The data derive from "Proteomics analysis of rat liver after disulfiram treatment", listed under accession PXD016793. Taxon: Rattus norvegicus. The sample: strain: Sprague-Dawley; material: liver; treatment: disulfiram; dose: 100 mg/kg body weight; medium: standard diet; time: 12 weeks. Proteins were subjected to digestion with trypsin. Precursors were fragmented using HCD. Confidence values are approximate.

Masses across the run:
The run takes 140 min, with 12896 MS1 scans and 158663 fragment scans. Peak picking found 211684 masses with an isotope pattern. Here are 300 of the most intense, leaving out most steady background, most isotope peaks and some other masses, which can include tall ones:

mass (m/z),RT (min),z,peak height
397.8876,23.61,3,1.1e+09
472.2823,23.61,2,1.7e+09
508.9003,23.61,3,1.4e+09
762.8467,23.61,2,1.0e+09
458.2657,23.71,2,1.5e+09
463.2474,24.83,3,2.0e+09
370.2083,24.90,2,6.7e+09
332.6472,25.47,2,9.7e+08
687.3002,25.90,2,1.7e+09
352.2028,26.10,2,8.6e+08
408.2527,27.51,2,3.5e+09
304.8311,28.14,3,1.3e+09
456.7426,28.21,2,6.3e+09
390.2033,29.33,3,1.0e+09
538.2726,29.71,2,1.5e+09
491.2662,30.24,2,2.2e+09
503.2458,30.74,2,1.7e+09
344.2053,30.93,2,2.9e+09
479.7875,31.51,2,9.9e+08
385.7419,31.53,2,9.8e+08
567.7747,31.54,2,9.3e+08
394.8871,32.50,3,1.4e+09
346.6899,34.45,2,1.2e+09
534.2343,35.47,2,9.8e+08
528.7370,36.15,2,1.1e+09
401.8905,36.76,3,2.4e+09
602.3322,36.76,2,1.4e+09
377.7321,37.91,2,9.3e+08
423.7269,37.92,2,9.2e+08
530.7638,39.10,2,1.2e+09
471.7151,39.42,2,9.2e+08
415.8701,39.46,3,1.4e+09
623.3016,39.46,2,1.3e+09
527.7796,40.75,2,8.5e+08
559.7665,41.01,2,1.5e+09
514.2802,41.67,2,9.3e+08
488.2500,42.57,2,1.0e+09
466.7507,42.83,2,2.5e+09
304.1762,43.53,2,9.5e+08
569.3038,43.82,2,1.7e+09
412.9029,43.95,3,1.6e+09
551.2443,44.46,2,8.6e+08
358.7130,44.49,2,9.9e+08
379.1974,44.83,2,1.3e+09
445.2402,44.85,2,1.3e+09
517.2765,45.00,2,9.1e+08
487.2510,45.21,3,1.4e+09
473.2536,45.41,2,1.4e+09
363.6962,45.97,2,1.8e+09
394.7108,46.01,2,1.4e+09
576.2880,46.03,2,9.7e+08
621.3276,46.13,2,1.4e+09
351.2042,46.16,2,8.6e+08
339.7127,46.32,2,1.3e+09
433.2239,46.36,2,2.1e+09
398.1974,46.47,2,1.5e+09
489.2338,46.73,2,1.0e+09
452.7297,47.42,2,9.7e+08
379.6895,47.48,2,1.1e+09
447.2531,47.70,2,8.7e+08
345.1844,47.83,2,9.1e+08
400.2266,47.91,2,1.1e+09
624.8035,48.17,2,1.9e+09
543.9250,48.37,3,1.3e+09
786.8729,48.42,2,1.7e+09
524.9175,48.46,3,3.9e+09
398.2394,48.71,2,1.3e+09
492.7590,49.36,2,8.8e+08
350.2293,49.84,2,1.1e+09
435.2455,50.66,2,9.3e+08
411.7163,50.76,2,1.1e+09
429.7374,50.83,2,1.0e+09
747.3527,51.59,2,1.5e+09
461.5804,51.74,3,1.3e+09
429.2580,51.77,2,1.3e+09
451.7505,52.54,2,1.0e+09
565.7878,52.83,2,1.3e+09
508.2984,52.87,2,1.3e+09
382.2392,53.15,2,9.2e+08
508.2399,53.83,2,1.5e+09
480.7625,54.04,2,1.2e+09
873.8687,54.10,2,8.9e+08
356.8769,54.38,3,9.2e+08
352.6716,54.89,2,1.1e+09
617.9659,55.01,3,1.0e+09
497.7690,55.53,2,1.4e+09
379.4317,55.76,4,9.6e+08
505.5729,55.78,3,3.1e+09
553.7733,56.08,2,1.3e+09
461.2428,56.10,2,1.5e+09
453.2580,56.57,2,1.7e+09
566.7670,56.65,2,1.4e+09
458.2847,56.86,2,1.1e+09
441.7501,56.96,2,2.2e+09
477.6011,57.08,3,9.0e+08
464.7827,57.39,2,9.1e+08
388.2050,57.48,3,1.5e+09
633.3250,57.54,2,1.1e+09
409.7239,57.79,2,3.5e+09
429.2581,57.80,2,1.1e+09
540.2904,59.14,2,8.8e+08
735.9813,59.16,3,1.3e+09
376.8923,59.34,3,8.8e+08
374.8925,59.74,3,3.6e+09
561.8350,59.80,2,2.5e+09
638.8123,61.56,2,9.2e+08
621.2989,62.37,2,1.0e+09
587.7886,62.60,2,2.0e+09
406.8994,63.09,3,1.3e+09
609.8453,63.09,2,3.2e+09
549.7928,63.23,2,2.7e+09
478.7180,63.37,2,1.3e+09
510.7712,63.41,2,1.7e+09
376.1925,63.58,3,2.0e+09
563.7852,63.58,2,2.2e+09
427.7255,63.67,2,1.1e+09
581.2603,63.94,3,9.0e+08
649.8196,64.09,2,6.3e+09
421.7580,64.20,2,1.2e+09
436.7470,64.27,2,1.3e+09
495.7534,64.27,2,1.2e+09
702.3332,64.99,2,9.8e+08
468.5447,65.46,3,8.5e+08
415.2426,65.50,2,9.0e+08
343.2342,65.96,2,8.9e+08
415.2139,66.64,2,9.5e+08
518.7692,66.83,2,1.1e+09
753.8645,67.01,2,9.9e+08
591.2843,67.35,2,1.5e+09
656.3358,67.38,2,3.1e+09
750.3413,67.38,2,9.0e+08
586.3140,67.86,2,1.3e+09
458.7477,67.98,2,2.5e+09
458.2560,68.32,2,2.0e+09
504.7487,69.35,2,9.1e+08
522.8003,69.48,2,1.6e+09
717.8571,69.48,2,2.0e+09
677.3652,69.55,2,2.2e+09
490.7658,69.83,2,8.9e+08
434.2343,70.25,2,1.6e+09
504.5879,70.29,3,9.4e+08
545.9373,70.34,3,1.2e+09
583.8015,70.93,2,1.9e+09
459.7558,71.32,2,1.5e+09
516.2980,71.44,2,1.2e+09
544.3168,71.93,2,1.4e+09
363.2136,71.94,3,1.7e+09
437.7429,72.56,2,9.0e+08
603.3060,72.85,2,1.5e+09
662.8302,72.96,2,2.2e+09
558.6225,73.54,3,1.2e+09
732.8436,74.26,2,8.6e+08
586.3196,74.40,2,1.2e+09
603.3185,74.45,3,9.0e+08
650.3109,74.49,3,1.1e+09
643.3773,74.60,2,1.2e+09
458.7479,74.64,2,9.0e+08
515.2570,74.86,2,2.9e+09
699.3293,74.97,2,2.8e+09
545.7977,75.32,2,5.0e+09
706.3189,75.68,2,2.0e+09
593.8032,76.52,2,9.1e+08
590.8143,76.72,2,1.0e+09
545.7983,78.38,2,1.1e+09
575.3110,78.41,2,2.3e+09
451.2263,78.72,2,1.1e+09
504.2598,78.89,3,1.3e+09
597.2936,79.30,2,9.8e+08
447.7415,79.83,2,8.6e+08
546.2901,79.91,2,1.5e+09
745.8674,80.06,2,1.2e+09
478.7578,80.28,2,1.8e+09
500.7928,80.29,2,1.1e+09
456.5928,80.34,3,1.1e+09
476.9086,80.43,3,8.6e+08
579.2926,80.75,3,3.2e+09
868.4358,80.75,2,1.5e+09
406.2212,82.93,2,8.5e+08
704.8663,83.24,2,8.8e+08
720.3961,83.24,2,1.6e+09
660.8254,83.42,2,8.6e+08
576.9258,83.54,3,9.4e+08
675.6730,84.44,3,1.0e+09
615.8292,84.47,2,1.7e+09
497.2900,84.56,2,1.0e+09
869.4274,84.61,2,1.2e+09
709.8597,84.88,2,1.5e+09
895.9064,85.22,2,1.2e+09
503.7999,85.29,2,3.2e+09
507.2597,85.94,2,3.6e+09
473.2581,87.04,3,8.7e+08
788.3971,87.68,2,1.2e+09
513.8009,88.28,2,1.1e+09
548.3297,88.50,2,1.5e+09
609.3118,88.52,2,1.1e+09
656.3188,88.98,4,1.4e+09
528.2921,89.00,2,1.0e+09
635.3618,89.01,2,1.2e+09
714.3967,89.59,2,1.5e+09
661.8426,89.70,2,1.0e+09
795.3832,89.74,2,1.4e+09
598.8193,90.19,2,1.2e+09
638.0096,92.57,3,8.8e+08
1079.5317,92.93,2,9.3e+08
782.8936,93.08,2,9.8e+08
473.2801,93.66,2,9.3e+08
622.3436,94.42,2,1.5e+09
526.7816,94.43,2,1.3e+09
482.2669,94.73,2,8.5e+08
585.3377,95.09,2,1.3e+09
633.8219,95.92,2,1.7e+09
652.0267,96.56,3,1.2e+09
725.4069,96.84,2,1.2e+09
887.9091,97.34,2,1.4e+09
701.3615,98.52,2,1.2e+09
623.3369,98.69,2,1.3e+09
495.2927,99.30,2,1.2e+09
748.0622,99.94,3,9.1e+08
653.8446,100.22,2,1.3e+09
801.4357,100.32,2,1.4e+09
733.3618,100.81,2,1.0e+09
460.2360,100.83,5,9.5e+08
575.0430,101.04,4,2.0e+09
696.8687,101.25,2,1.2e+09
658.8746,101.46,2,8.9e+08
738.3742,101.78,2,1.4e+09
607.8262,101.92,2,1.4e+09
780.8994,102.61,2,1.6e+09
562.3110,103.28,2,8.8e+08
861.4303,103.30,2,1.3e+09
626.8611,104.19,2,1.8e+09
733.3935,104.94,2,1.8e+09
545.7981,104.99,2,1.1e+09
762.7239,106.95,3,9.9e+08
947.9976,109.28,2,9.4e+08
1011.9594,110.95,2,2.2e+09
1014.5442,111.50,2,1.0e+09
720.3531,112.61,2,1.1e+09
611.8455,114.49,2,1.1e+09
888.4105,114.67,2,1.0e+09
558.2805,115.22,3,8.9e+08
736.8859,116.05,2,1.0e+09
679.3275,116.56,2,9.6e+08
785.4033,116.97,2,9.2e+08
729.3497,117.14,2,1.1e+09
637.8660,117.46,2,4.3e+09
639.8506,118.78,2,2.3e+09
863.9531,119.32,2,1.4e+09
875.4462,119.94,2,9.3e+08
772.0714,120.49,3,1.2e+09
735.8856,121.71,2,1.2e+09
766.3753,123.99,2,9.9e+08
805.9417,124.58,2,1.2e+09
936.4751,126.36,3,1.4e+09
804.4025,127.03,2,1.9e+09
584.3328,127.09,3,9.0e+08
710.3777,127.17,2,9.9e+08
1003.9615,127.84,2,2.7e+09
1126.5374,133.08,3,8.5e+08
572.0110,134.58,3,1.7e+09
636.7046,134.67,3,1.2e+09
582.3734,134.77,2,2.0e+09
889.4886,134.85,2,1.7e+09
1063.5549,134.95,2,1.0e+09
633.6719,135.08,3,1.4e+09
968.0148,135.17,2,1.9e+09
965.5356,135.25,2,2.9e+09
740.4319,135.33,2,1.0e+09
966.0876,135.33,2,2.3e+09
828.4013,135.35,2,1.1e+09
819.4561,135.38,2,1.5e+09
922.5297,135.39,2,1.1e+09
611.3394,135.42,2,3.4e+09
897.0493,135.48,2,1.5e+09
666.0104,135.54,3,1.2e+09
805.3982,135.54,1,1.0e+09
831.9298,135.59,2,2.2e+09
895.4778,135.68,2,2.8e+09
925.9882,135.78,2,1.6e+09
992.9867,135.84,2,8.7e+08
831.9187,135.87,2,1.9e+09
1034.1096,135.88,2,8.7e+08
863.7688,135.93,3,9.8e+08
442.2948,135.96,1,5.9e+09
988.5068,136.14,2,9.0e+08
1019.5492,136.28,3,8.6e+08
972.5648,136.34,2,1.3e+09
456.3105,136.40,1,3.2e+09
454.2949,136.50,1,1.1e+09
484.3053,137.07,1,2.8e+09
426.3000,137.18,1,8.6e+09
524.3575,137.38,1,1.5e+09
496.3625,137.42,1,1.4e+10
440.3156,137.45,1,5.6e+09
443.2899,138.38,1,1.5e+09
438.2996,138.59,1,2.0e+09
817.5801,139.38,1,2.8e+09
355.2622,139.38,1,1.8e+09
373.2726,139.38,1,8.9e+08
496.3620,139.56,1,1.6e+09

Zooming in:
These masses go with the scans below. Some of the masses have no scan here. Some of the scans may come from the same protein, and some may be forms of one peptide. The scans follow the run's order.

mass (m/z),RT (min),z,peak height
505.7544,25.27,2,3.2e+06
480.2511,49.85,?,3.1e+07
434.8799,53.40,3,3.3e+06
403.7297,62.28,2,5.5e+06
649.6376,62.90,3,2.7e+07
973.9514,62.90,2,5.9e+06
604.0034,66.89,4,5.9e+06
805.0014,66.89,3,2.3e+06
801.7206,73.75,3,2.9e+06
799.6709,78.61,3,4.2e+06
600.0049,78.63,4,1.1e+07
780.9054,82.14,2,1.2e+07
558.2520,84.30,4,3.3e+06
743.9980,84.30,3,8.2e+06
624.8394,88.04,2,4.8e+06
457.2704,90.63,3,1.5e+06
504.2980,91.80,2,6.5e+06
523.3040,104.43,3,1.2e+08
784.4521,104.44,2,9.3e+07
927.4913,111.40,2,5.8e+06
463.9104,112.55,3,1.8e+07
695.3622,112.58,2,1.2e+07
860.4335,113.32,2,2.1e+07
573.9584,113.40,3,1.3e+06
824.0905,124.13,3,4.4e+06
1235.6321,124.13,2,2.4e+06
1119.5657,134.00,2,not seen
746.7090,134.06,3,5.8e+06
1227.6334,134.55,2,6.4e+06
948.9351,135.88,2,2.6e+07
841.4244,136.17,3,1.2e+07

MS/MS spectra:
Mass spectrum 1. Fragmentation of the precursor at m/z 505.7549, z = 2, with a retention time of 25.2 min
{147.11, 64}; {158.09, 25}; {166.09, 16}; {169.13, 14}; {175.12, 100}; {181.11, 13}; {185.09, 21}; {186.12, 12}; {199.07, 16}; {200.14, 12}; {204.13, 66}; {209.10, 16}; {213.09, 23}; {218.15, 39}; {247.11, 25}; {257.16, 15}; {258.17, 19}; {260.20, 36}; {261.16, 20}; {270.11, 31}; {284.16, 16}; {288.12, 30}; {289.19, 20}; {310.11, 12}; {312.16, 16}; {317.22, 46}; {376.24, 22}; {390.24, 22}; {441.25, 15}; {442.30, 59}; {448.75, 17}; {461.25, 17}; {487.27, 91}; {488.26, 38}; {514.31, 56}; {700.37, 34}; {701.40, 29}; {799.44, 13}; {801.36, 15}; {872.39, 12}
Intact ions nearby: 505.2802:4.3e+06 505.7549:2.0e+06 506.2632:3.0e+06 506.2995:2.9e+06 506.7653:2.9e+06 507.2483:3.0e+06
Call: N(deam)GHGAGGAAGLK (tentative, 40%)
From: Ethanolamine-phosphate cytidylyltransferase (Pcyt2, O88637), if the peptide is right
Peak assignments: 147.11 (y1), 260.20 (y2), 310.11 (b3), 317.22 (y3), 701.40 (y9)

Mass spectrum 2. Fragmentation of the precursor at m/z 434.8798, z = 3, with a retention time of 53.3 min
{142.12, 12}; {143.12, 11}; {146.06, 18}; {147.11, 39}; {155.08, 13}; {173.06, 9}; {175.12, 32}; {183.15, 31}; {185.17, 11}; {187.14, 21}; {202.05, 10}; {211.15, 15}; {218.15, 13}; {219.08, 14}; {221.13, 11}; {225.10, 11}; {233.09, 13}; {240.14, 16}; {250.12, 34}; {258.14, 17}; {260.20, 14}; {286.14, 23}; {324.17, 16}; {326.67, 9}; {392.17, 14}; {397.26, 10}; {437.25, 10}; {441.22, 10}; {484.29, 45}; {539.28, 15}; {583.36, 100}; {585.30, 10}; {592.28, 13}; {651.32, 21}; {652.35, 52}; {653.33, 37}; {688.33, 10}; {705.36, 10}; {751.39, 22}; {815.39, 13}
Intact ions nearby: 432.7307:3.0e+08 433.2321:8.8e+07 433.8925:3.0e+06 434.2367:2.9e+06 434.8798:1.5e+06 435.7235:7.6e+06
Call: NYPIM(ox)NLHER (good, 90%)
From: Ethanolamine-phosphate cytidylyltransferase (Pcyt2, O88637)
Peak assignments: 175.12 (y1), 250.12 (a2), 441.22 (y3), 651.32 (y5-17), 751.39 (y6-64), 815.39 (y6)

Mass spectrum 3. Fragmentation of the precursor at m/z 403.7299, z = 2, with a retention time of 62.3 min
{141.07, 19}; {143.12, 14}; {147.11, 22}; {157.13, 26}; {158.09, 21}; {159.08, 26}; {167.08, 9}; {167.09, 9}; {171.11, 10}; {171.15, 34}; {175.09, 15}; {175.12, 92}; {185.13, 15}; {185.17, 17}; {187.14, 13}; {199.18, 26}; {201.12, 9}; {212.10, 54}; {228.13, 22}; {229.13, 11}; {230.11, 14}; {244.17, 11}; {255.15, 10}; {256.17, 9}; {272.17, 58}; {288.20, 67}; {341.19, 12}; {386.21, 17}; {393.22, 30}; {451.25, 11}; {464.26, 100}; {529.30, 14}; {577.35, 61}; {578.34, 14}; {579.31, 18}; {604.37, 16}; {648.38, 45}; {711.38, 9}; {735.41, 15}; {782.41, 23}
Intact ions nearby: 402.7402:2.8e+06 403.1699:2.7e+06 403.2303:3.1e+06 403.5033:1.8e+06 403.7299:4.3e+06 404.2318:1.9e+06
Call: ASALAFAR (firm, 99%)
From: Dehydrogenase/reductase SDR family member 6 (Bdh2, D4A1J4)
Peak assignments: 141.07 (b2-18), 157.13 (AL-28 internal), 158.09 (y1-17), 159.08 (b2), 175.12 (y1), 185.13 (AL internal), 212.10 (b3-18), 229.13 (y2-17), 230.11 (b3), 256.17 (ALA internal), 393.22 (y3), 464.26 (y4), 577.35 (y5), 648.38 (y6), 735.41 (y7)

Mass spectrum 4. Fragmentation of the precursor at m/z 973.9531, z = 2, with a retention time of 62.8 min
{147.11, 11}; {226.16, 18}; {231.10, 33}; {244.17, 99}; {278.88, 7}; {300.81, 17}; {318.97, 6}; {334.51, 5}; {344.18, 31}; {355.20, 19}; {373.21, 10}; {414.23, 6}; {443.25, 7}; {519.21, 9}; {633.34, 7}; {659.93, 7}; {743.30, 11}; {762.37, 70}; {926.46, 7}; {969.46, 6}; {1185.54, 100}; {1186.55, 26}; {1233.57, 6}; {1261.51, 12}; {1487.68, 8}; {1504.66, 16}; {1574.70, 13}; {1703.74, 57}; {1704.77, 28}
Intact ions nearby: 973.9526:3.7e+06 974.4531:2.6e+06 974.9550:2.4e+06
Call: TEIVPDRDGSDPYEEPK (firm, 99%)
From: Ethanolamine-phosphate cytidylyltransferase (Pcyt2, O88637)
Peak assignments: 147.11 (y1), 226.16 (y2-18), 231.10 (b2), 244.17 (y2), 344.18 (b3), 355.20 (y3-18), 373.21 (y3), 443.25 (b4), 519.21 (PYEE internal), 762.37 (y6), 926.46 (b8), 1185.54 (b11), 1504.66 (y13), 1574.70 (b14), 1703.74 (b15)

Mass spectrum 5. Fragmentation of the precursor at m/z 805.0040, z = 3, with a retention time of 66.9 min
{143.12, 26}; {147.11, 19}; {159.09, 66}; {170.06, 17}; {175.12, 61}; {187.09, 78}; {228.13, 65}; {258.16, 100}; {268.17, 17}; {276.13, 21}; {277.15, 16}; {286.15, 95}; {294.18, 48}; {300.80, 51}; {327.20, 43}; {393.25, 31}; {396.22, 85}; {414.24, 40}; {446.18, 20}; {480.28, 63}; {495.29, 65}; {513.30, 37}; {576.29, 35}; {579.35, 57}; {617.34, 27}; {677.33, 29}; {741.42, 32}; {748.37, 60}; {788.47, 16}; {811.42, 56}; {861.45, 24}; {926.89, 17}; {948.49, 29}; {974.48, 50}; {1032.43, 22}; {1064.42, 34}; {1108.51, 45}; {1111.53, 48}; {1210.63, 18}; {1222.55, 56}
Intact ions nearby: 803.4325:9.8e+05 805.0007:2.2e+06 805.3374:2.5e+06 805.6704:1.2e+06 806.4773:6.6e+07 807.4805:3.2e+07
Call: VWC(cam)DGC(cam)YDM(ox)VHYGHSNQLR (firm, 99%)
From: Ethanolamine-phosphate cytidylyltransferase (Pcyt2, O88637)
Peak assignments: 159.09 (immonium W), 175.12 (y1), 258.16 (a2), 286.15 (b2), 446.18 (b3), 617.34 (y5), 811.42 (y7), 926.89 (y15^2), 974.48 (y8), 1032.43 (y17-64^2), 1064.42 (y17^2), 1111.53 (y9)

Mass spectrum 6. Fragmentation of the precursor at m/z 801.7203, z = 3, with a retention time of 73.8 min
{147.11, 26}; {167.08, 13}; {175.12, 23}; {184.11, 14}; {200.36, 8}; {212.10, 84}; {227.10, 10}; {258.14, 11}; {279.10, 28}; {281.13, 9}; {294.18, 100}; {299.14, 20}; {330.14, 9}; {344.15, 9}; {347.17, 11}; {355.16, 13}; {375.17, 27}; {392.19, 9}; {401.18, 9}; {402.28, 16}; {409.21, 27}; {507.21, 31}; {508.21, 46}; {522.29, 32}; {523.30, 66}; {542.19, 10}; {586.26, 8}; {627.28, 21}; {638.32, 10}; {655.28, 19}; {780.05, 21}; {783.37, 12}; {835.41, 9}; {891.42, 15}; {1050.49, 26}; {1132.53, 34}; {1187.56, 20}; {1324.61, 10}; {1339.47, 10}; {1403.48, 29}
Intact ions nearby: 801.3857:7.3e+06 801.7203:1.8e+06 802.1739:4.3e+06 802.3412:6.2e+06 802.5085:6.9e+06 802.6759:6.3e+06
Call: no confident match

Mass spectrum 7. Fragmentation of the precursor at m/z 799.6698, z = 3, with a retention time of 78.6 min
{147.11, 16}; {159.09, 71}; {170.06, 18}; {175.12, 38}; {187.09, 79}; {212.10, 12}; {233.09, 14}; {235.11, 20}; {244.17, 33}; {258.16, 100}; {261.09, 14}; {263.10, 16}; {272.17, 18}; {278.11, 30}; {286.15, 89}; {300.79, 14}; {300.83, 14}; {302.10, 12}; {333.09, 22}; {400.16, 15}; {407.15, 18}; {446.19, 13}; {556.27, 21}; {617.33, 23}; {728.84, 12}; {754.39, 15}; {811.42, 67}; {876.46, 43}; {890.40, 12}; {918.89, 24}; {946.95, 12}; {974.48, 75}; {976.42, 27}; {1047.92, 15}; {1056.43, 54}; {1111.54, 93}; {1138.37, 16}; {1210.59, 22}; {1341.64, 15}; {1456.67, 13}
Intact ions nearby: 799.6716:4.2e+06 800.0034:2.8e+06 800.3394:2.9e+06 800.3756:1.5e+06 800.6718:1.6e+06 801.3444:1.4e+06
Relative to scan 5, this peptide measures about 16.00 Da lighter. The peaks in common include that scan's b2, b3, y1, y5, y7, y8 and y9. Shifted by that mass, divided by the ion's charge: scan 5's y15^2 to 918.89, y17^2 to 1056.43.
Call: VWC(cam)DGC(cam)YDMVHYGHSNQLR (firm, 99%)
From: Ethanolamine-phosphate cytidylyltransferase (Pcyt2, O88637)
Peak assignments: 159.09 (immonium W), 175.12 (y1), 258.16 (a2), 286.15 (b2), 333.09 (C(cam)DG internal), 446.19 (b3), 556.27 (y9^2), 617.33 (y5), 728.84 (y12^2), 754.39 (y6), 811.42 (y7), 890.40 (y14^2), 918.89 (y15^2), 974.48 (y8), 976.42 (y16^2), 1047.92 (y17-17^2), 1056.43 (y17^2), 1111.54 (y9), 1210.59 (y10), 1341.64 (y11), 1456.67 (y12)

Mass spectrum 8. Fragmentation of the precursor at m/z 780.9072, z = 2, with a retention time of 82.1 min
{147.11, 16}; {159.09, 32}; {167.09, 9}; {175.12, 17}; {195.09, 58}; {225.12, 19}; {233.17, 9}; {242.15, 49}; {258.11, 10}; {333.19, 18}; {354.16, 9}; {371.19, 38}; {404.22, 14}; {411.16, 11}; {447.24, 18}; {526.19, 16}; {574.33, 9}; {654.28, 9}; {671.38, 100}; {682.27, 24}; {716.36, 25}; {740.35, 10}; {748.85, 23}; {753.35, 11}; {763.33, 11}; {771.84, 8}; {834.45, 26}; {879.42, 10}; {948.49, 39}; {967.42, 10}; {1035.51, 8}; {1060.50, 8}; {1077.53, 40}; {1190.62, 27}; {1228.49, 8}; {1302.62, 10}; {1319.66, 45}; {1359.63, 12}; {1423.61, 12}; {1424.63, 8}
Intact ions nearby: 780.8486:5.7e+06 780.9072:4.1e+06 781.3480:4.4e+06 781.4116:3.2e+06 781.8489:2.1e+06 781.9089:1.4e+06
Call: LQELENYPGIQTR (firm, 99%)
From: Dehydrogenase/reductase SDR family member 6 (Bdh2, D4A1J4)
Peak assignments: 175.12 (y1), 225.12 (b2-17), 242.15 (b2), 258.11 (QE internal), 354.16 (b3-17), 371.19 (b3), 404.22 (y3), 574.33 (y5), 671.38 (y6), 834.45 (y7), 948.49 (y8), 1060.50 (y9-17), 1077.53 (y9), 1190.62 (y10), 1319.66 (y11)
Another precursor seems to contribute: HGTDDGVVWM(ox)NWK, 2+, precursor 780.85. Ions: 147.11 (y1), 195.09 (b2), 333.19 (y2), 411.16 (b4), 447.24 (y3), 526.19 (b5), 879.42 (y6), 967.42 (b9), 1035.51 (y8)

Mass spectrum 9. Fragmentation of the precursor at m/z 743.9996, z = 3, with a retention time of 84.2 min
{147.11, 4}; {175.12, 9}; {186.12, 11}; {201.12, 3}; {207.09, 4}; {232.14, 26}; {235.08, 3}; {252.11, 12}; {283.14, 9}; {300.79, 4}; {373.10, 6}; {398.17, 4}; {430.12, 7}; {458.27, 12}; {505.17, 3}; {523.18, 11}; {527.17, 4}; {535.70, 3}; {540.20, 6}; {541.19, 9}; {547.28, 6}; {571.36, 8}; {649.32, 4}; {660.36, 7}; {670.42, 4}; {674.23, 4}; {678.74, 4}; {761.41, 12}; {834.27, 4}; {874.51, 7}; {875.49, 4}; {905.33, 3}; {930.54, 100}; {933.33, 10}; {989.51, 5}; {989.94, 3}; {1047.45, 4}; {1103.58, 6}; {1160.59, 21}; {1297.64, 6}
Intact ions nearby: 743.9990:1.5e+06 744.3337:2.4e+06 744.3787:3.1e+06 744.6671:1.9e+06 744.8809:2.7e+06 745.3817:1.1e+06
Call: HNC(cam)DFC(cam)VHGNDITLTVDGR (firm, 99%)
From: Ethanolamine-phosphate cytidylyltransferase (Pcyt2, O88637)
Peak assignments: 175.12 (y1), 201.12 (TV internal), 232.14 (y2), 235.08 (b2-17), 252.11 (b2), 527.17 (b4), 535.70 (b8^2), 547.28 (y5), 649.32 (y12^2), 660.36 (y6), 674.23 (b5), 678.74 (b11^2), 761.41 (y7), 834.27 (b6), 874.51 (y8), 905.33 (a7), 933.33 (b7), 989.51 (y9), 989.94 (y17^2), 1103.58 (y10), 1160.59 (y11), 1297.64 (y12)

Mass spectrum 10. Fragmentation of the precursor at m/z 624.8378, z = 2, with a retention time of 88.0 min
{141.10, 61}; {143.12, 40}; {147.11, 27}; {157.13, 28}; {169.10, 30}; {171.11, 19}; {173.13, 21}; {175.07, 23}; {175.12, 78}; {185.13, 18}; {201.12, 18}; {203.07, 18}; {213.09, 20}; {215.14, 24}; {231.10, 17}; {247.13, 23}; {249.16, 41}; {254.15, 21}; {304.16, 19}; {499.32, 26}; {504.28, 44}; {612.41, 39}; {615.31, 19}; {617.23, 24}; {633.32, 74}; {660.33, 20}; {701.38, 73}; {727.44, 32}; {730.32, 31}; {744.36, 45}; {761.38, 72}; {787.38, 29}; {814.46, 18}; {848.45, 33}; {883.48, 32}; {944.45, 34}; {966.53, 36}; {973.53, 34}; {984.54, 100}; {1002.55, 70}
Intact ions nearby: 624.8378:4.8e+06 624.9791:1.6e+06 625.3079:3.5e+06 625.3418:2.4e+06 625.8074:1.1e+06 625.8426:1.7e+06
Call: KGSLLIDSSTID (good, 90%)
From: 3-hydroxyisobutyrate dehydrogenase, mitochondrial (Hibadh, P29266)
Peak assignments: 169.10 (b2-17), 247.13 (y2), 499.32 (b5), 612.41 (b6), 727.44 (b7), 814.46 (b8), 883.48 (b9-18), 984.54 (b10-18), 1002.55 (b10)

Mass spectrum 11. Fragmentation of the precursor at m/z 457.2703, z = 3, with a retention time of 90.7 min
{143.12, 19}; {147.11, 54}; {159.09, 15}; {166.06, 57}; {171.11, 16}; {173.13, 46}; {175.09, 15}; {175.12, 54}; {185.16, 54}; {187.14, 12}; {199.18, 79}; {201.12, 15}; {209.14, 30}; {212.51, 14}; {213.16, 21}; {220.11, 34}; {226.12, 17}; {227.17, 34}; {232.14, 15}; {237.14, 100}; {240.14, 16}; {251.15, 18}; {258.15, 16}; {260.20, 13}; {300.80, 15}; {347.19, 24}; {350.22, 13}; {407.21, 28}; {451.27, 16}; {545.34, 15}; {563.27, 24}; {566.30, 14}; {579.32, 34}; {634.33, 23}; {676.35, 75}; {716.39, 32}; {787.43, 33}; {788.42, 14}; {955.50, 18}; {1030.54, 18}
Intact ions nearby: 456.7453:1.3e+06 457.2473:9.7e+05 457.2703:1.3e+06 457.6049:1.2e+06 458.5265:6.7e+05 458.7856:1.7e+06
Call: ILLGSVAHQIYR (firm, 99%)
From: 3-hydroxyisobutyrate dehydrogenase, mitochondrial (Hibadh, P29266)
Peak assignments: 175.12 (y1), 199.18 (a2), 227.17 (b2), 240.14 (LGS-18 internal), 258.15 (LGS internal), 451.27 (y3), 579.32 (y4), 716.39 (y5), 787.43 (y6), 955.50 (y8-18), 1030.54 (y9)

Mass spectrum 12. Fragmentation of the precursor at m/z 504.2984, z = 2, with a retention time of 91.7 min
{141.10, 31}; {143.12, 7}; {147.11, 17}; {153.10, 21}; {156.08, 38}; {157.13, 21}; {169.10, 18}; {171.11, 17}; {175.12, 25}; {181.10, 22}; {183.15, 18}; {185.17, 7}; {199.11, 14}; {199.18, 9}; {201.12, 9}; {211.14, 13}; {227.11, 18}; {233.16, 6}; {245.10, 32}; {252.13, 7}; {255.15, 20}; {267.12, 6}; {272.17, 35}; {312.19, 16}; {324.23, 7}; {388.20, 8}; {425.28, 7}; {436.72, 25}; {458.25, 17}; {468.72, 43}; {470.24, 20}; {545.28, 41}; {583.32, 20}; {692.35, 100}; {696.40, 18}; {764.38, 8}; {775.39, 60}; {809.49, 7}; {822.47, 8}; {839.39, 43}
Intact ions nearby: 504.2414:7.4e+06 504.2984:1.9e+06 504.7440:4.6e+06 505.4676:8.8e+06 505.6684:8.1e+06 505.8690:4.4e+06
Call: TPILLGSVAH (firm, 99%)
From: 3-hydroxyisobutyrate dehydrogenase, mitochondrial (Hibadh, P29266)
Peak assignments: 156.08 (y1), 171.11 (a2), 181.10 (b2-18), 199.11 (b2), 227.11 (y2), 312.19 (b3), 324.23 (PIL internal), 425.28 (b4), 470.24 (y5), 583.32 (y6), 696.40 (y7), 809.49 (y8)

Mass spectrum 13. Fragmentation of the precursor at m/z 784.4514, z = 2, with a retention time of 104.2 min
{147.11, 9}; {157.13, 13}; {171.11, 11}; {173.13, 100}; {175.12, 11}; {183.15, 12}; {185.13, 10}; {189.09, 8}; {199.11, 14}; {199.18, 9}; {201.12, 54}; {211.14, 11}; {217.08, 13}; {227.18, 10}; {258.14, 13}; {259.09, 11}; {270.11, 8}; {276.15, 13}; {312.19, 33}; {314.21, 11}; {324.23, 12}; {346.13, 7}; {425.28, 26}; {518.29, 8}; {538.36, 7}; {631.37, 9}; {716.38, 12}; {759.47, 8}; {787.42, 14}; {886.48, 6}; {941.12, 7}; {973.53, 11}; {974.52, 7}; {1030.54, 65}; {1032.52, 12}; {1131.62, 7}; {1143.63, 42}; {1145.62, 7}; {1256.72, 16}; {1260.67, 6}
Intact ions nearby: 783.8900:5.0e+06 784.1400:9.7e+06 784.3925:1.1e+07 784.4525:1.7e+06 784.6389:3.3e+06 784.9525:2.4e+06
Against scan 11, the neutral mass is about 198.10 Da heavier. Shared peaks include that scan's y1, y5, y6 and y9. Shifted by that mass: scan 11's b2 to 425.28 (b4 here).
Call: TPILLGSVAHQIYR (firm, 99%)
From: 3-hydroxyisobutyrate dehydrogenase, mitochondrial (Hibadh, P29266)
Peak assignments: 171.11 (a2), 175.12 (y1), 183.15 (PI-28 internal), 199.11 (b2), 199.18 (IL-28 internal), 211.14 (PI internal), 227.18 (IL internal), 258.14 (LGS internal), 312.19 (b3), 324.23 (PIL internal), 425.28 (b4), 538.36 (b5), 716.38 (y5), 787.42 (y6), 886.48 (y7), 973.53 (y8), 1030.54 (y9), 1143.63 (y10), 1256.72 (y11)

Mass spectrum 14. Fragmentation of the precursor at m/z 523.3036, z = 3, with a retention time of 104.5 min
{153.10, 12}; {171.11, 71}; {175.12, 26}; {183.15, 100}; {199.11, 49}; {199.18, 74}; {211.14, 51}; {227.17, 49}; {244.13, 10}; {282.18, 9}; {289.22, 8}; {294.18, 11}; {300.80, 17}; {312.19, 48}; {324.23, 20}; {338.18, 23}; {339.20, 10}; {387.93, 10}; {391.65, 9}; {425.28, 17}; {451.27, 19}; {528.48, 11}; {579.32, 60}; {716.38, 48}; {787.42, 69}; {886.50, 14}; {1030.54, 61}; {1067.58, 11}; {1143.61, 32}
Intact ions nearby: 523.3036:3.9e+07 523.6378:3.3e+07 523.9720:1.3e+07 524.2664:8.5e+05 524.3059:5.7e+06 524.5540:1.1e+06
The same neutral mass as scan 13, at another charge and at about the same time. The peaks in common include that scan's b2, b3, b4, y1, y5, y6 and y9.
Call: TPILLGSVAHQIYR (firm, 99%)
From: 3-hydroxyisobutyrate dehydrogenase, mitochondrial (Hibadh, P29266)
Peak assignments: 171.11 (a2), 175.12 (y1), 183.15 (PI-28 internal), 199.11 (b2), 199.18 (IL-28 internal), 211.14 (PI internal), 227.17 (IL internal), 244.13 (GSV internal), 294.18 (b3-18), 312.19 (b3), 324.23 (PIL internal), 338.18 (y2), 425.28 (b4), 451.27 (y3), 579.32 (y4), 716.38 (y5), 787.42 (y6), 1030.54 (y9)

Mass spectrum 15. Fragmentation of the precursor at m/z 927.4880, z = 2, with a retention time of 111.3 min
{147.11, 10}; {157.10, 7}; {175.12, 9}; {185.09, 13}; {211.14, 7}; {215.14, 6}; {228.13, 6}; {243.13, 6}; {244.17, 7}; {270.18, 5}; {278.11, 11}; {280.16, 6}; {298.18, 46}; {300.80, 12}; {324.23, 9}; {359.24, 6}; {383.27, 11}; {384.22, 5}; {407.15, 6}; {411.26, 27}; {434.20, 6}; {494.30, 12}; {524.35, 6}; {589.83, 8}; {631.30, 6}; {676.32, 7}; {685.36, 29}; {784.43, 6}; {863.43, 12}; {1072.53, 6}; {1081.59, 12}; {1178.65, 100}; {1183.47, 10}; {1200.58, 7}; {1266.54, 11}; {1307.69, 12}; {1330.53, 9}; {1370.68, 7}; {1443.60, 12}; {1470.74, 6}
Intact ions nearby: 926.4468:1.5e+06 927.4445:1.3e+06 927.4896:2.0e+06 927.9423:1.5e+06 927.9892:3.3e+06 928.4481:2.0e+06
Call: VGINYQ(deam)PPTVVPGGDLAR (firm, 99%)
From: Tubulin alpha-1C chain (Tuba1c, Q6AYZ1)
Peak assignments: 157.10 (b2), 175.12 (y1), 228.13 (IN internal), 270.18 (b3), 278.11 (NY internal), 280.16 (PTV-18 internal), 298.18 (PTV internal), 359.24 (y3), 384.22 (b4), 407.15 (NYQ(deam) internal), 494.30 (PPTVV internal), 589.83 (y12^2), 676.32 (b6), 685.36 (y7), 784.43 (y8), 1081.59 (y11), 1178.65 (y12), 1307.69 (y13), 1470.74 (y14)

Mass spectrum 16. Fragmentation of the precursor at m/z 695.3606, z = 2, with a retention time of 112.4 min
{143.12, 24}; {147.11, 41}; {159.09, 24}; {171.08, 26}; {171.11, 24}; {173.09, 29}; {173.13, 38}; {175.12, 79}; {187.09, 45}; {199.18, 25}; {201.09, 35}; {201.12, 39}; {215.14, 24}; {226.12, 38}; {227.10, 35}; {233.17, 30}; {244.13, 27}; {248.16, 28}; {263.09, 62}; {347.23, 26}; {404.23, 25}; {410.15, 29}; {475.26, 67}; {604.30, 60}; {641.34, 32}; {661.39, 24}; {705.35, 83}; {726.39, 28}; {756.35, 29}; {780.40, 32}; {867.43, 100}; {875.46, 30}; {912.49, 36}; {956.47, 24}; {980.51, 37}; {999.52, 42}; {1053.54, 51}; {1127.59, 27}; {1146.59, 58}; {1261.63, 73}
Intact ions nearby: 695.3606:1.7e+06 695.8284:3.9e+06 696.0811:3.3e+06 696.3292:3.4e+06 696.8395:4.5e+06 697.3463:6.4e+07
Call: KDFSSVFQYLR (firm, 99%)
From: 3-hydroxyisobutyrate dehydrogenase, mitochondrial (Hibadh, P29266)
Peak assignments: 175.12 (y1), 226.12 (b2-18), 227.10 (b2-17), 244.13 (b2), 726.39 (y5), 912.49 (y7), 999.52 (y8), 1146.59 (y9), 1261.63 (y10)

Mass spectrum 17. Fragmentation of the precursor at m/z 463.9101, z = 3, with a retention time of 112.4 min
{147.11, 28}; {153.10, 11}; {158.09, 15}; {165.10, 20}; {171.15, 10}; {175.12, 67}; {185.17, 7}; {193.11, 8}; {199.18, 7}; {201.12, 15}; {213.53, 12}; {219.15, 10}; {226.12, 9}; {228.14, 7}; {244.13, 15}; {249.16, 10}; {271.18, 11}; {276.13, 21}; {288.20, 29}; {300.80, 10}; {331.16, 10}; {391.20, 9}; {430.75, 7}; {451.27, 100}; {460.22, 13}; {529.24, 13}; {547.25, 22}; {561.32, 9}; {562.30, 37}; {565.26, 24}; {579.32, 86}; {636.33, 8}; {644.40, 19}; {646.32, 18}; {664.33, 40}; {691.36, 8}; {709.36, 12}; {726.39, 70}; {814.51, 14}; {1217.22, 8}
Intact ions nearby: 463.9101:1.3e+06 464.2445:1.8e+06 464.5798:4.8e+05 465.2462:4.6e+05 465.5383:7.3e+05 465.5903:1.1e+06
The same neutral mass as scan 16, at another charge and at about the same time. Shared peaks include that scan's b2, y1 and y5.
Call: KDFSSVFQYLR (firm, 99%)
From: 3-hydroxyisobutyrate dehydrogenase, mitochondrial (Hibadh, P29266)
Peak assignments: 158.09 (y1-17), 175.12 (y1), 226.12 (b2-18), 244.13 (b2), 271.18 (y2-17), 276.13 (FQ internal), 288.20 (y2), 391.20 (b3), 451.27 (y3), 460.22 (b4-18), 547.25 (b5-18), 561.32 (y4-18), 562.30 (y4-17), 565.26 (b5), 579.32 (y4), 636.33 (a6), 646.32 (b6-18), 664.33 (b6), 709.36 (y5-17), 726.39 (y5)

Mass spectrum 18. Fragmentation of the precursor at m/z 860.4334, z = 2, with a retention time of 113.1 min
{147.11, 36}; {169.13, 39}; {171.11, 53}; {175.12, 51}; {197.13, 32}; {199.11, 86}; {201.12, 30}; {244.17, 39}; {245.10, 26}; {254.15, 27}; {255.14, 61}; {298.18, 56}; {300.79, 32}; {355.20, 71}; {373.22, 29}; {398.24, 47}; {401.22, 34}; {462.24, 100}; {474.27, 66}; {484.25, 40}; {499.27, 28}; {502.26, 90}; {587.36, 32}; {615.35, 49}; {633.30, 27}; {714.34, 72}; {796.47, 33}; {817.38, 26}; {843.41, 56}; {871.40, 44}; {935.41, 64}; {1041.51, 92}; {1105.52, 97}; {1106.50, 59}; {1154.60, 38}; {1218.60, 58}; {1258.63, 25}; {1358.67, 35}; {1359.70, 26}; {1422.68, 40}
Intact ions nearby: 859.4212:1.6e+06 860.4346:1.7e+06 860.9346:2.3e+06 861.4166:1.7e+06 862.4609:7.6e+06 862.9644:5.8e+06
Call: TPVGFIGLGNMGNPM(ox)AK (firm, 99%)
From: 3-hydroxyisobutyrate dehydrogenase, mitochondrial (Hibadh, P29266)
Peak assignments: 147.11 (y1), 169.13 (PV-28 internal), 171.11 (a2), 197.13 (PV internal), 199.11 (b2), 201.12 (y2-17), 245.10 (PM(ox) internal), 254.15 (PVG internal), 298.18 (b3), 355.20 (b4), 398.24 (y4-64), 401.22 (PVGF internal), 462.24 (y4), 474.27 (a5), 484.25 (b5-18), 502.26 (b5), 587.36 (a6), 615.35 (b6), 633.30 (y6), 871.40 (y9-64), 935.41 (y9), 1041.51 (y11-64), 1105.52 (y11), 1154.60 (y12-64), 1218.60 (y12), 1258.63 (b13), 1422.68 (y14)

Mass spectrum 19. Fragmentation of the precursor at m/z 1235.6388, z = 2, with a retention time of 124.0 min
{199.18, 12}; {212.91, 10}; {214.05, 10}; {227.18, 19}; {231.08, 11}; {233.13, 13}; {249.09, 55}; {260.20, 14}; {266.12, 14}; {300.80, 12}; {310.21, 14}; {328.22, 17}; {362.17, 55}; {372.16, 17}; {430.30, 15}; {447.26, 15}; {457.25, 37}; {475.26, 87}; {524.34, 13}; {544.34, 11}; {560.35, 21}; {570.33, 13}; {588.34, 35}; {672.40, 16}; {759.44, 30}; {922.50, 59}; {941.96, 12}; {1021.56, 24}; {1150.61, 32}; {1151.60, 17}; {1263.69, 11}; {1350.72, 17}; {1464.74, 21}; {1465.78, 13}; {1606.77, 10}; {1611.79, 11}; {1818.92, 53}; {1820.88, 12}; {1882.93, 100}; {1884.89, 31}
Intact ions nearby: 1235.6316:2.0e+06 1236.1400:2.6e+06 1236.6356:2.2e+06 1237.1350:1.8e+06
Call: IITM(ox)LPSSM(ox)NSIEVYSGANGILK (firm, 99%)
From: 3-hydroxyisobutyrate dehydrogenase, mitochondrial (Hibadh, P29266)
Peak assignments: 199.18 (a2), 227.18 (b2), 231.08 (TM(ox)-18 internal), 249.09 (TM(ox) internal), 260.20 (y2), 310.21 (b3-18), 328.22 (b3), 362.17 (ITM(ox) internal), 430.30 (y4), 447.26 (a4), 457.25 (b4-18), 475.26 (b4), 524.34 (b5-64), 544.34 (y5), 560.35 (a5), 570.33 (b5-18), 588.34 (b5), 672.40 (y7), 759.44 (y8), 922.50 (y9), 941.96 (y18^2), 1021.56 (y10), 1150.61 (y11), 1263.69 (y12), 1350.72 (y13), 1464.74 (y14), 1611.79 (y15), 1818.92 (y18-64), 1882.93 (y18)

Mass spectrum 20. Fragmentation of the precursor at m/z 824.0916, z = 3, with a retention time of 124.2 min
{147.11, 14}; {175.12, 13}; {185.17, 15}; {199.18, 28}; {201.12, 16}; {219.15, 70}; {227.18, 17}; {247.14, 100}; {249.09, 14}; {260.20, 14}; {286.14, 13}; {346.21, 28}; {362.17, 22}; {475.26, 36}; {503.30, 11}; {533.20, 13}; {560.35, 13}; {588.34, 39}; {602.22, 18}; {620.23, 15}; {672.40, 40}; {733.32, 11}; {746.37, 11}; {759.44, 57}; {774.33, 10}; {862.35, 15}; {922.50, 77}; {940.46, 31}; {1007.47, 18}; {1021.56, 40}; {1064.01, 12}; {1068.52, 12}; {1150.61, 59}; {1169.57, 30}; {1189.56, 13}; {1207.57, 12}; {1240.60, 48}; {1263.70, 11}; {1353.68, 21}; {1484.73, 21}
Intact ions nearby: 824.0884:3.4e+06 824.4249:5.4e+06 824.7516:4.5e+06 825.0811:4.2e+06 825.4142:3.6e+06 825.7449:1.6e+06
The same neutral mass as scan 19, at another charge and at about the same time. Recurring here: that scan's b5, y2, y7, y8, y9, y10, y11 and y12.
Call: IITM(ox)LPSSM(ox)NSIEVYSGANGILK (firm, 99%)
From: 3-hydroxyisobutyrate dehydrogenase, mitochondrial (Hibadh, P29266)
Peak assignments: 147.11 (y1), 199.18 (a2), 201.12 (SI internal), 227.18 (b2), 249.09 (TM(ox) internal), 260.20 (y2), 362.17 (ITM(ox) internal), 475.26 (b4), 533.20 (PSSM(ox)N internal), 560.35 (a5), 588.34 (b5), 620.23 (PSSM(ox)NS internal), 672.40 (y7), 759.44 (y8), 922.50 (y9), 1021.56 (y10), 1150.61 (y11), 1189.56 (b11-18), 1207.57 (b11), 1263.70 (y12)

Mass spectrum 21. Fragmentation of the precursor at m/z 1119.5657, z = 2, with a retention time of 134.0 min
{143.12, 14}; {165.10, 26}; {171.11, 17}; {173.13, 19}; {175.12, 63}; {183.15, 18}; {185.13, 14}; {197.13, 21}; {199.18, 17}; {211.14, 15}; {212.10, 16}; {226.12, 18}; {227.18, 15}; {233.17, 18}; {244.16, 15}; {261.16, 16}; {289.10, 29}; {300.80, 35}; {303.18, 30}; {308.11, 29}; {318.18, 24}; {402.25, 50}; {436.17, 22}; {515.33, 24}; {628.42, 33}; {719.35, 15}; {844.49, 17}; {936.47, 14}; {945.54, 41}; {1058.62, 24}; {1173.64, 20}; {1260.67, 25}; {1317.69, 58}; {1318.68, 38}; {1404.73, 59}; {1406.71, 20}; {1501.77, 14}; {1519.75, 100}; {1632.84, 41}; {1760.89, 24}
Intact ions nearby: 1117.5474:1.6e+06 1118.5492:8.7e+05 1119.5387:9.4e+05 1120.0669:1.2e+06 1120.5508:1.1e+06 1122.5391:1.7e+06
Call: GIFC(cam)QIDSGSDLTTDLIVQR (good, 90%)
From: Ethanolamine-phosphate cytidylyltransferase (Pcyt2, O88637)
Peak assignments: 143.12 (a2), 171.11 (b2), 175.12 (y1), 199.18 (LI-28 internal), 227.18 (LI internal), 233.17 (IF-28 internal), 261.16 (IF internal), 289.10 (C(cam)Q internal), 303.18 (y2), 308.11 (FC(cam) internal), 318.18 (b3), 402.25 (y3), 436.17 (FC(cam)Q internal), 515.33 (y4), 628.42 (y5), 719.35 (b6), 844.49 (y7), 945.54 (y8), 1058.62 (y9), 1173.64 (y10), 1260.67 (y11), 1317.69 (y12), 1404.73 (y13), 1501.77 (y14-18), 1519.75 (y14), 1632.84 (y15), 1760.89 (y16)

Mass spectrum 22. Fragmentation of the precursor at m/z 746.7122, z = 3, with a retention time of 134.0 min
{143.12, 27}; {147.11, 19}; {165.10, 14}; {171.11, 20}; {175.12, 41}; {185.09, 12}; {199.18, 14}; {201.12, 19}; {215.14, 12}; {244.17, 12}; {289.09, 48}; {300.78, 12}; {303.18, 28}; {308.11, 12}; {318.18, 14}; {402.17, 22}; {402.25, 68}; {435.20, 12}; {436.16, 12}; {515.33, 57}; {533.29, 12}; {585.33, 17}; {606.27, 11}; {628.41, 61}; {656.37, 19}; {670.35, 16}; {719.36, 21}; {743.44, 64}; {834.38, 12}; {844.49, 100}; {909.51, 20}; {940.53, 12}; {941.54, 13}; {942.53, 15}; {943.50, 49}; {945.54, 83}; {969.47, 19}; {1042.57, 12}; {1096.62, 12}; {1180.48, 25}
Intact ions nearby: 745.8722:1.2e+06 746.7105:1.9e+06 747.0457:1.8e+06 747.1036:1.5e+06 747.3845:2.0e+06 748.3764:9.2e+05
Same neutral mass as scan 21, at another charge and at about the same time. Recurring here: scan 21's b6, y1, y2, y3, y4, y5, y7 and y8.
Call: GIFC(cam)QIDSGSDLTTDLIVQR (good, 90%)
From: Ethanolamine-phosphate cytidylyltransferase (Pcyt2, O88637)
Peak assignments: 143.12 (a2), 171.11 (b2), 175.12 (y1), 215.14 (LT internal), 303.18 (y2), 308.11 (FC(cam) internal), 318.18 (b3), 402.25 (y3), 436.16 (FC(cam)Q internal), 515.33 (y4), 606.27 (b5), 628.41 (y5), 719.36 (b6), 743.44 (y6), 834.38 (b7), 844.49 (y7), 945.54 (y8)

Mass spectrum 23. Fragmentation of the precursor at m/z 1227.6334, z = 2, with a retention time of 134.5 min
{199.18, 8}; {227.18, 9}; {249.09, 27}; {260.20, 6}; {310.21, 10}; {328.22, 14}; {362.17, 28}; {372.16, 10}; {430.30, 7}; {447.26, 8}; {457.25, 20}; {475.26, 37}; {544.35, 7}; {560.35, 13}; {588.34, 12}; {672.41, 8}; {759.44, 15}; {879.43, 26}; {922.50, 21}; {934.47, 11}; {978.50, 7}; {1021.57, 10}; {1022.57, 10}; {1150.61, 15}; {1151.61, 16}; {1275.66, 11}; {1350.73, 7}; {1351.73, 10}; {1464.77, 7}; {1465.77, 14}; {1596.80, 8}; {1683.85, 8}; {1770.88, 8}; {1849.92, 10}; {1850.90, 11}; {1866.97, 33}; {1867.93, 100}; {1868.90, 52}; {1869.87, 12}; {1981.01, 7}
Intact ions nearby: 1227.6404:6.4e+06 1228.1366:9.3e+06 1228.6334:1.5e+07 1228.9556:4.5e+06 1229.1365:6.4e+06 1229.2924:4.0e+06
Relative to scan 20, the neutral mass is about 16.00 Da lighter. Shared peaks include scan 20's b4, b5, y2, y7, y8, y9, y10 and y11.
Call: IITM(ox)LPSSMNSIEVYSGANGILK (firm, 99%)
From: 3-hydroxyisobutyrate dehydrogenase, mitochondrial (Hibadh, P29266)
Peak assignments: 199.18 (a2), 227.18 (b2), 260.20 (y2), 310.21 (b3-18), 328.22 (b3), 362.17 (ITM(ox) internal), 430.30 (y4), 447.26 (a4), 457.25 (b4-18), 475.26 (b4), 544.35 (y5), 560.35 (a5), 588.34 (b5), 672.41 (y7), 759.44 (y8), 922.50 (y9), 1021.57 (y10), 1022.57 (y10 isotope), 1150.61 (y11), 1151.61 (y11 isotope), 1350.73 (y13), 1351.73 (y13 isotope), 1464.77 (y14)

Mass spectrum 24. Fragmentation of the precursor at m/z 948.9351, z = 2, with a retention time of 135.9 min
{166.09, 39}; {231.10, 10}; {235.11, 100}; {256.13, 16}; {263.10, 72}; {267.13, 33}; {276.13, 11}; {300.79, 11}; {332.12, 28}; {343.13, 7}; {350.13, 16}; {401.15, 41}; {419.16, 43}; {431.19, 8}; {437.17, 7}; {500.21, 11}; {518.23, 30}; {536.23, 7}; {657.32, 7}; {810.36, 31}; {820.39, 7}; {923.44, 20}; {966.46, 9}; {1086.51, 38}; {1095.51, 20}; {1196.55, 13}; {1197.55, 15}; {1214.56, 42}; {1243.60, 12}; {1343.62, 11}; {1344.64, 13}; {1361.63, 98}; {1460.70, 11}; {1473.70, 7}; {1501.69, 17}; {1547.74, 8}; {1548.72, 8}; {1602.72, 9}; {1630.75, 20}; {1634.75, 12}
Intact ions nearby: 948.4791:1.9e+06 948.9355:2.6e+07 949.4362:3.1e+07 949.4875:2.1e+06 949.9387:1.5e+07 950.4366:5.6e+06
Call: DFSSVFQYLREEETF (firm, 99%)
From: 3-hydroxyisobutyrate dehydrogenase, mitochondrial (Hibadh, P29266)
Peak assignments: 166.09 (y1), 231.10 (ET internal), 235.11 (a2), 263.10 (b2), 267.13 (y2), 276.13 (FQ internal), 332.12 (b3-18), 350.13 (b3), 419.16 (b4-18), 437.17 (b4), 518.23 (b5-18), 536.23 (b5), 810.36 (y6), 923.44 (y7), 1086.51 (y8), 1196.55 (y9-18), 1197.55 (y9-17), 1214.56 (y9), 1243.60 (b10), 1343.62 (y10-18), 1361.63 (y10), 1460.70 (y11), 1473.70 (a12), 1501.69 (b12), 1547.74 (y12), 1630.75 (b13)

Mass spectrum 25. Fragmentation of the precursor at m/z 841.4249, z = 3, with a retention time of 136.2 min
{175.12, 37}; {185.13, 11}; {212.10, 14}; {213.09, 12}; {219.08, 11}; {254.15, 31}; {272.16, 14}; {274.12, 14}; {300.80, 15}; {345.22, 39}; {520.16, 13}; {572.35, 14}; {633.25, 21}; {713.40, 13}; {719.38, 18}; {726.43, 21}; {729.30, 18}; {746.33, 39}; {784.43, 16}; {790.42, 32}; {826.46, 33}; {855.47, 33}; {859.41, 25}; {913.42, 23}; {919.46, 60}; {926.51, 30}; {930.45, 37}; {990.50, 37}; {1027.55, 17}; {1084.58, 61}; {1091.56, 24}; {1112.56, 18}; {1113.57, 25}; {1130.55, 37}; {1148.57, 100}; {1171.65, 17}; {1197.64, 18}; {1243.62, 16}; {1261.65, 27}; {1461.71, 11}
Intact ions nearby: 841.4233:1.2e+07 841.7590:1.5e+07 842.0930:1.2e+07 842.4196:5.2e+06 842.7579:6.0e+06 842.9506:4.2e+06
Call: IC(cam)NNMLLAISMIGTAEAM(ox)NLGIR (firm, 99%)
From: 3-hydroxyisobutyrate dehydrogenase, mitochondrial (Hibadh, P29266)
Peak assignments: 175.12 (y1), 185.13 (LA internal), 219.08 (SM internal), 254.15 (AIS-18 internal), 272.16 (AIS internal), 274.12 (b2), 345.22 (y3), 520.16 (C(cam)NNM internal), 572.35 (y5), 633.25 (b5), 719.38 (y6), 726.43 (y7-64), 729.30 (b6-17), 746.33 (b6), 790.42 (y7), 855.47 (y8-64), 859.41 (b7), 913.42 (b8-17), 919.46 (y8), 930.45 (b8), 990.50 (y9), 1027.55 (y10-64), 1084.58 (y11-64), 1091.56 (y10), 1112.56 (b10-18), 1130.55 (b10), 1148.57 (y11), 1261.65 (y12), 1461.71 (y14-18)

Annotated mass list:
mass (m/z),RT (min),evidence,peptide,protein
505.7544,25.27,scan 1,N(deam)GHGAGGAAGLK (only a guess),"Pcyt2, if the peptide is right"
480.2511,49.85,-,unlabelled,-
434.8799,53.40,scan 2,NYPIM(ox)NLHER,Pcyt2
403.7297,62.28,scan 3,ASALAFAR,Bdh2
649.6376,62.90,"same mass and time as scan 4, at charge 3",TEIVPDRDGSDPYEEPK,Pcyt2
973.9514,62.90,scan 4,TEIVPDRDGSDPYEEPK,Pcyt2
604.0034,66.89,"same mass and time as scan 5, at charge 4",VWC(cam)DGC(cam)YDM(ox)VHYGHSNQLR,Pcyt2
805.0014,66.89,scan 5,VWC(cam)DGC(cam)YDM(ox)VHYGHSNQLR,Pcyt2
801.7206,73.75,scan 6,unlabelled,-
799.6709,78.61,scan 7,VWC(cam)DGC(cam)YDMVHYGHSNQLR,Pcyt2
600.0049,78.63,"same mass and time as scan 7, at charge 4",VWC(cam)DGC(cam)YDMVHYGHSNQLR,Pcyt2
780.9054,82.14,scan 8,LQELENYPGIQTR,Bdh2
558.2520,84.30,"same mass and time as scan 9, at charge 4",HNC(cam)DFC(cam)VHGNDITLTVDGR,Pcyt2
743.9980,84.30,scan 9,HNC(cam)DFC(cam)VHGNDITLTVDGR,Pcyt2
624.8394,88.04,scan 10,KGSLLIDSSTID,Hibadh
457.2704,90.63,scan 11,ILLGSVAHQIYR,Hibadh
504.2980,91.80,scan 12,TPILLGSVAH,Hibadh
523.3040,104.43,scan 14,TPILLGSVAHQIYR,Hibadh
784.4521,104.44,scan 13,TPILLGSVAHQIYR,Hibadh
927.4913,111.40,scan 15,VGINYQ(deam)PPTVVPGGDLAR,Tuba1c
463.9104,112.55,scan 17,KDFSSVFQYLR,Hibadh
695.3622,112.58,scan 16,KDFSSVFQYLR,Hibadh
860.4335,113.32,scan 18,TPVGFIGLGNMGNPM(ox)AK,Hibadh
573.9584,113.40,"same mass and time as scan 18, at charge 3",TPVGFIGLGNMGNPM(ox)AK,Hibadh
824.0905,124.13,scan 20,IITM(ox)LPSSM(ox)NSIEVYSGANGILK,Hibadh
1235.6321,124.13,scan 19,IITM(ox)LPSSM(ox)NSIEVYSGANGILK,Hibadh
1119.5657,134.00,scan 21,GIFC(cam)QIDSGSDLTTDLIVQR,Pcyt2
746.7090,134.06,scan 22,GIFC(cam)QIDSGSDLTTDLIVQR,Pcyt2
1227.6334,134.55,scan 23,IITM(ox)LPSSMNSIEVYSGANGILK,Hibadh
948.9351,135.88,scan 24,DFSSVFQYLREEETF,Hibadh
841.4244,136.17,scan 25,IC(cam)NNMLLAISMIGTAEAM(ox)NLGIR,Hibadh

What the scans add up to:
- Scans 2, 4, 5, 7, 9, 21 and 22: 5 peptides of Ethanolamine-phosphate cytidylyltransferase (Pcyt2, O88637). These scans cover residues 25-43, 105-123, 280-289, 328-344 and 347-366 of its 404 residues. Scan 1 may belong here too.
- Scans 3 and 8: 2 peptides of Dehydrogenase/reductase SDR family member 6 (Bdh2, D4A1J4). These scans cover residues 21-28 and 43-55 of its 245 residues.
- Scans 10, 11, 12, 13, 14, 16, 17, 18, 19, 20, 23, 24 and 25: 9 peptides of 3-hydroxyisobutyrate dehydrogenase, mitochondrial (Hibadh, P29266). These scans cover residues 39-55, 98-120, 124-135, 209-231, 297-310 and 320-335 of its 335 residues.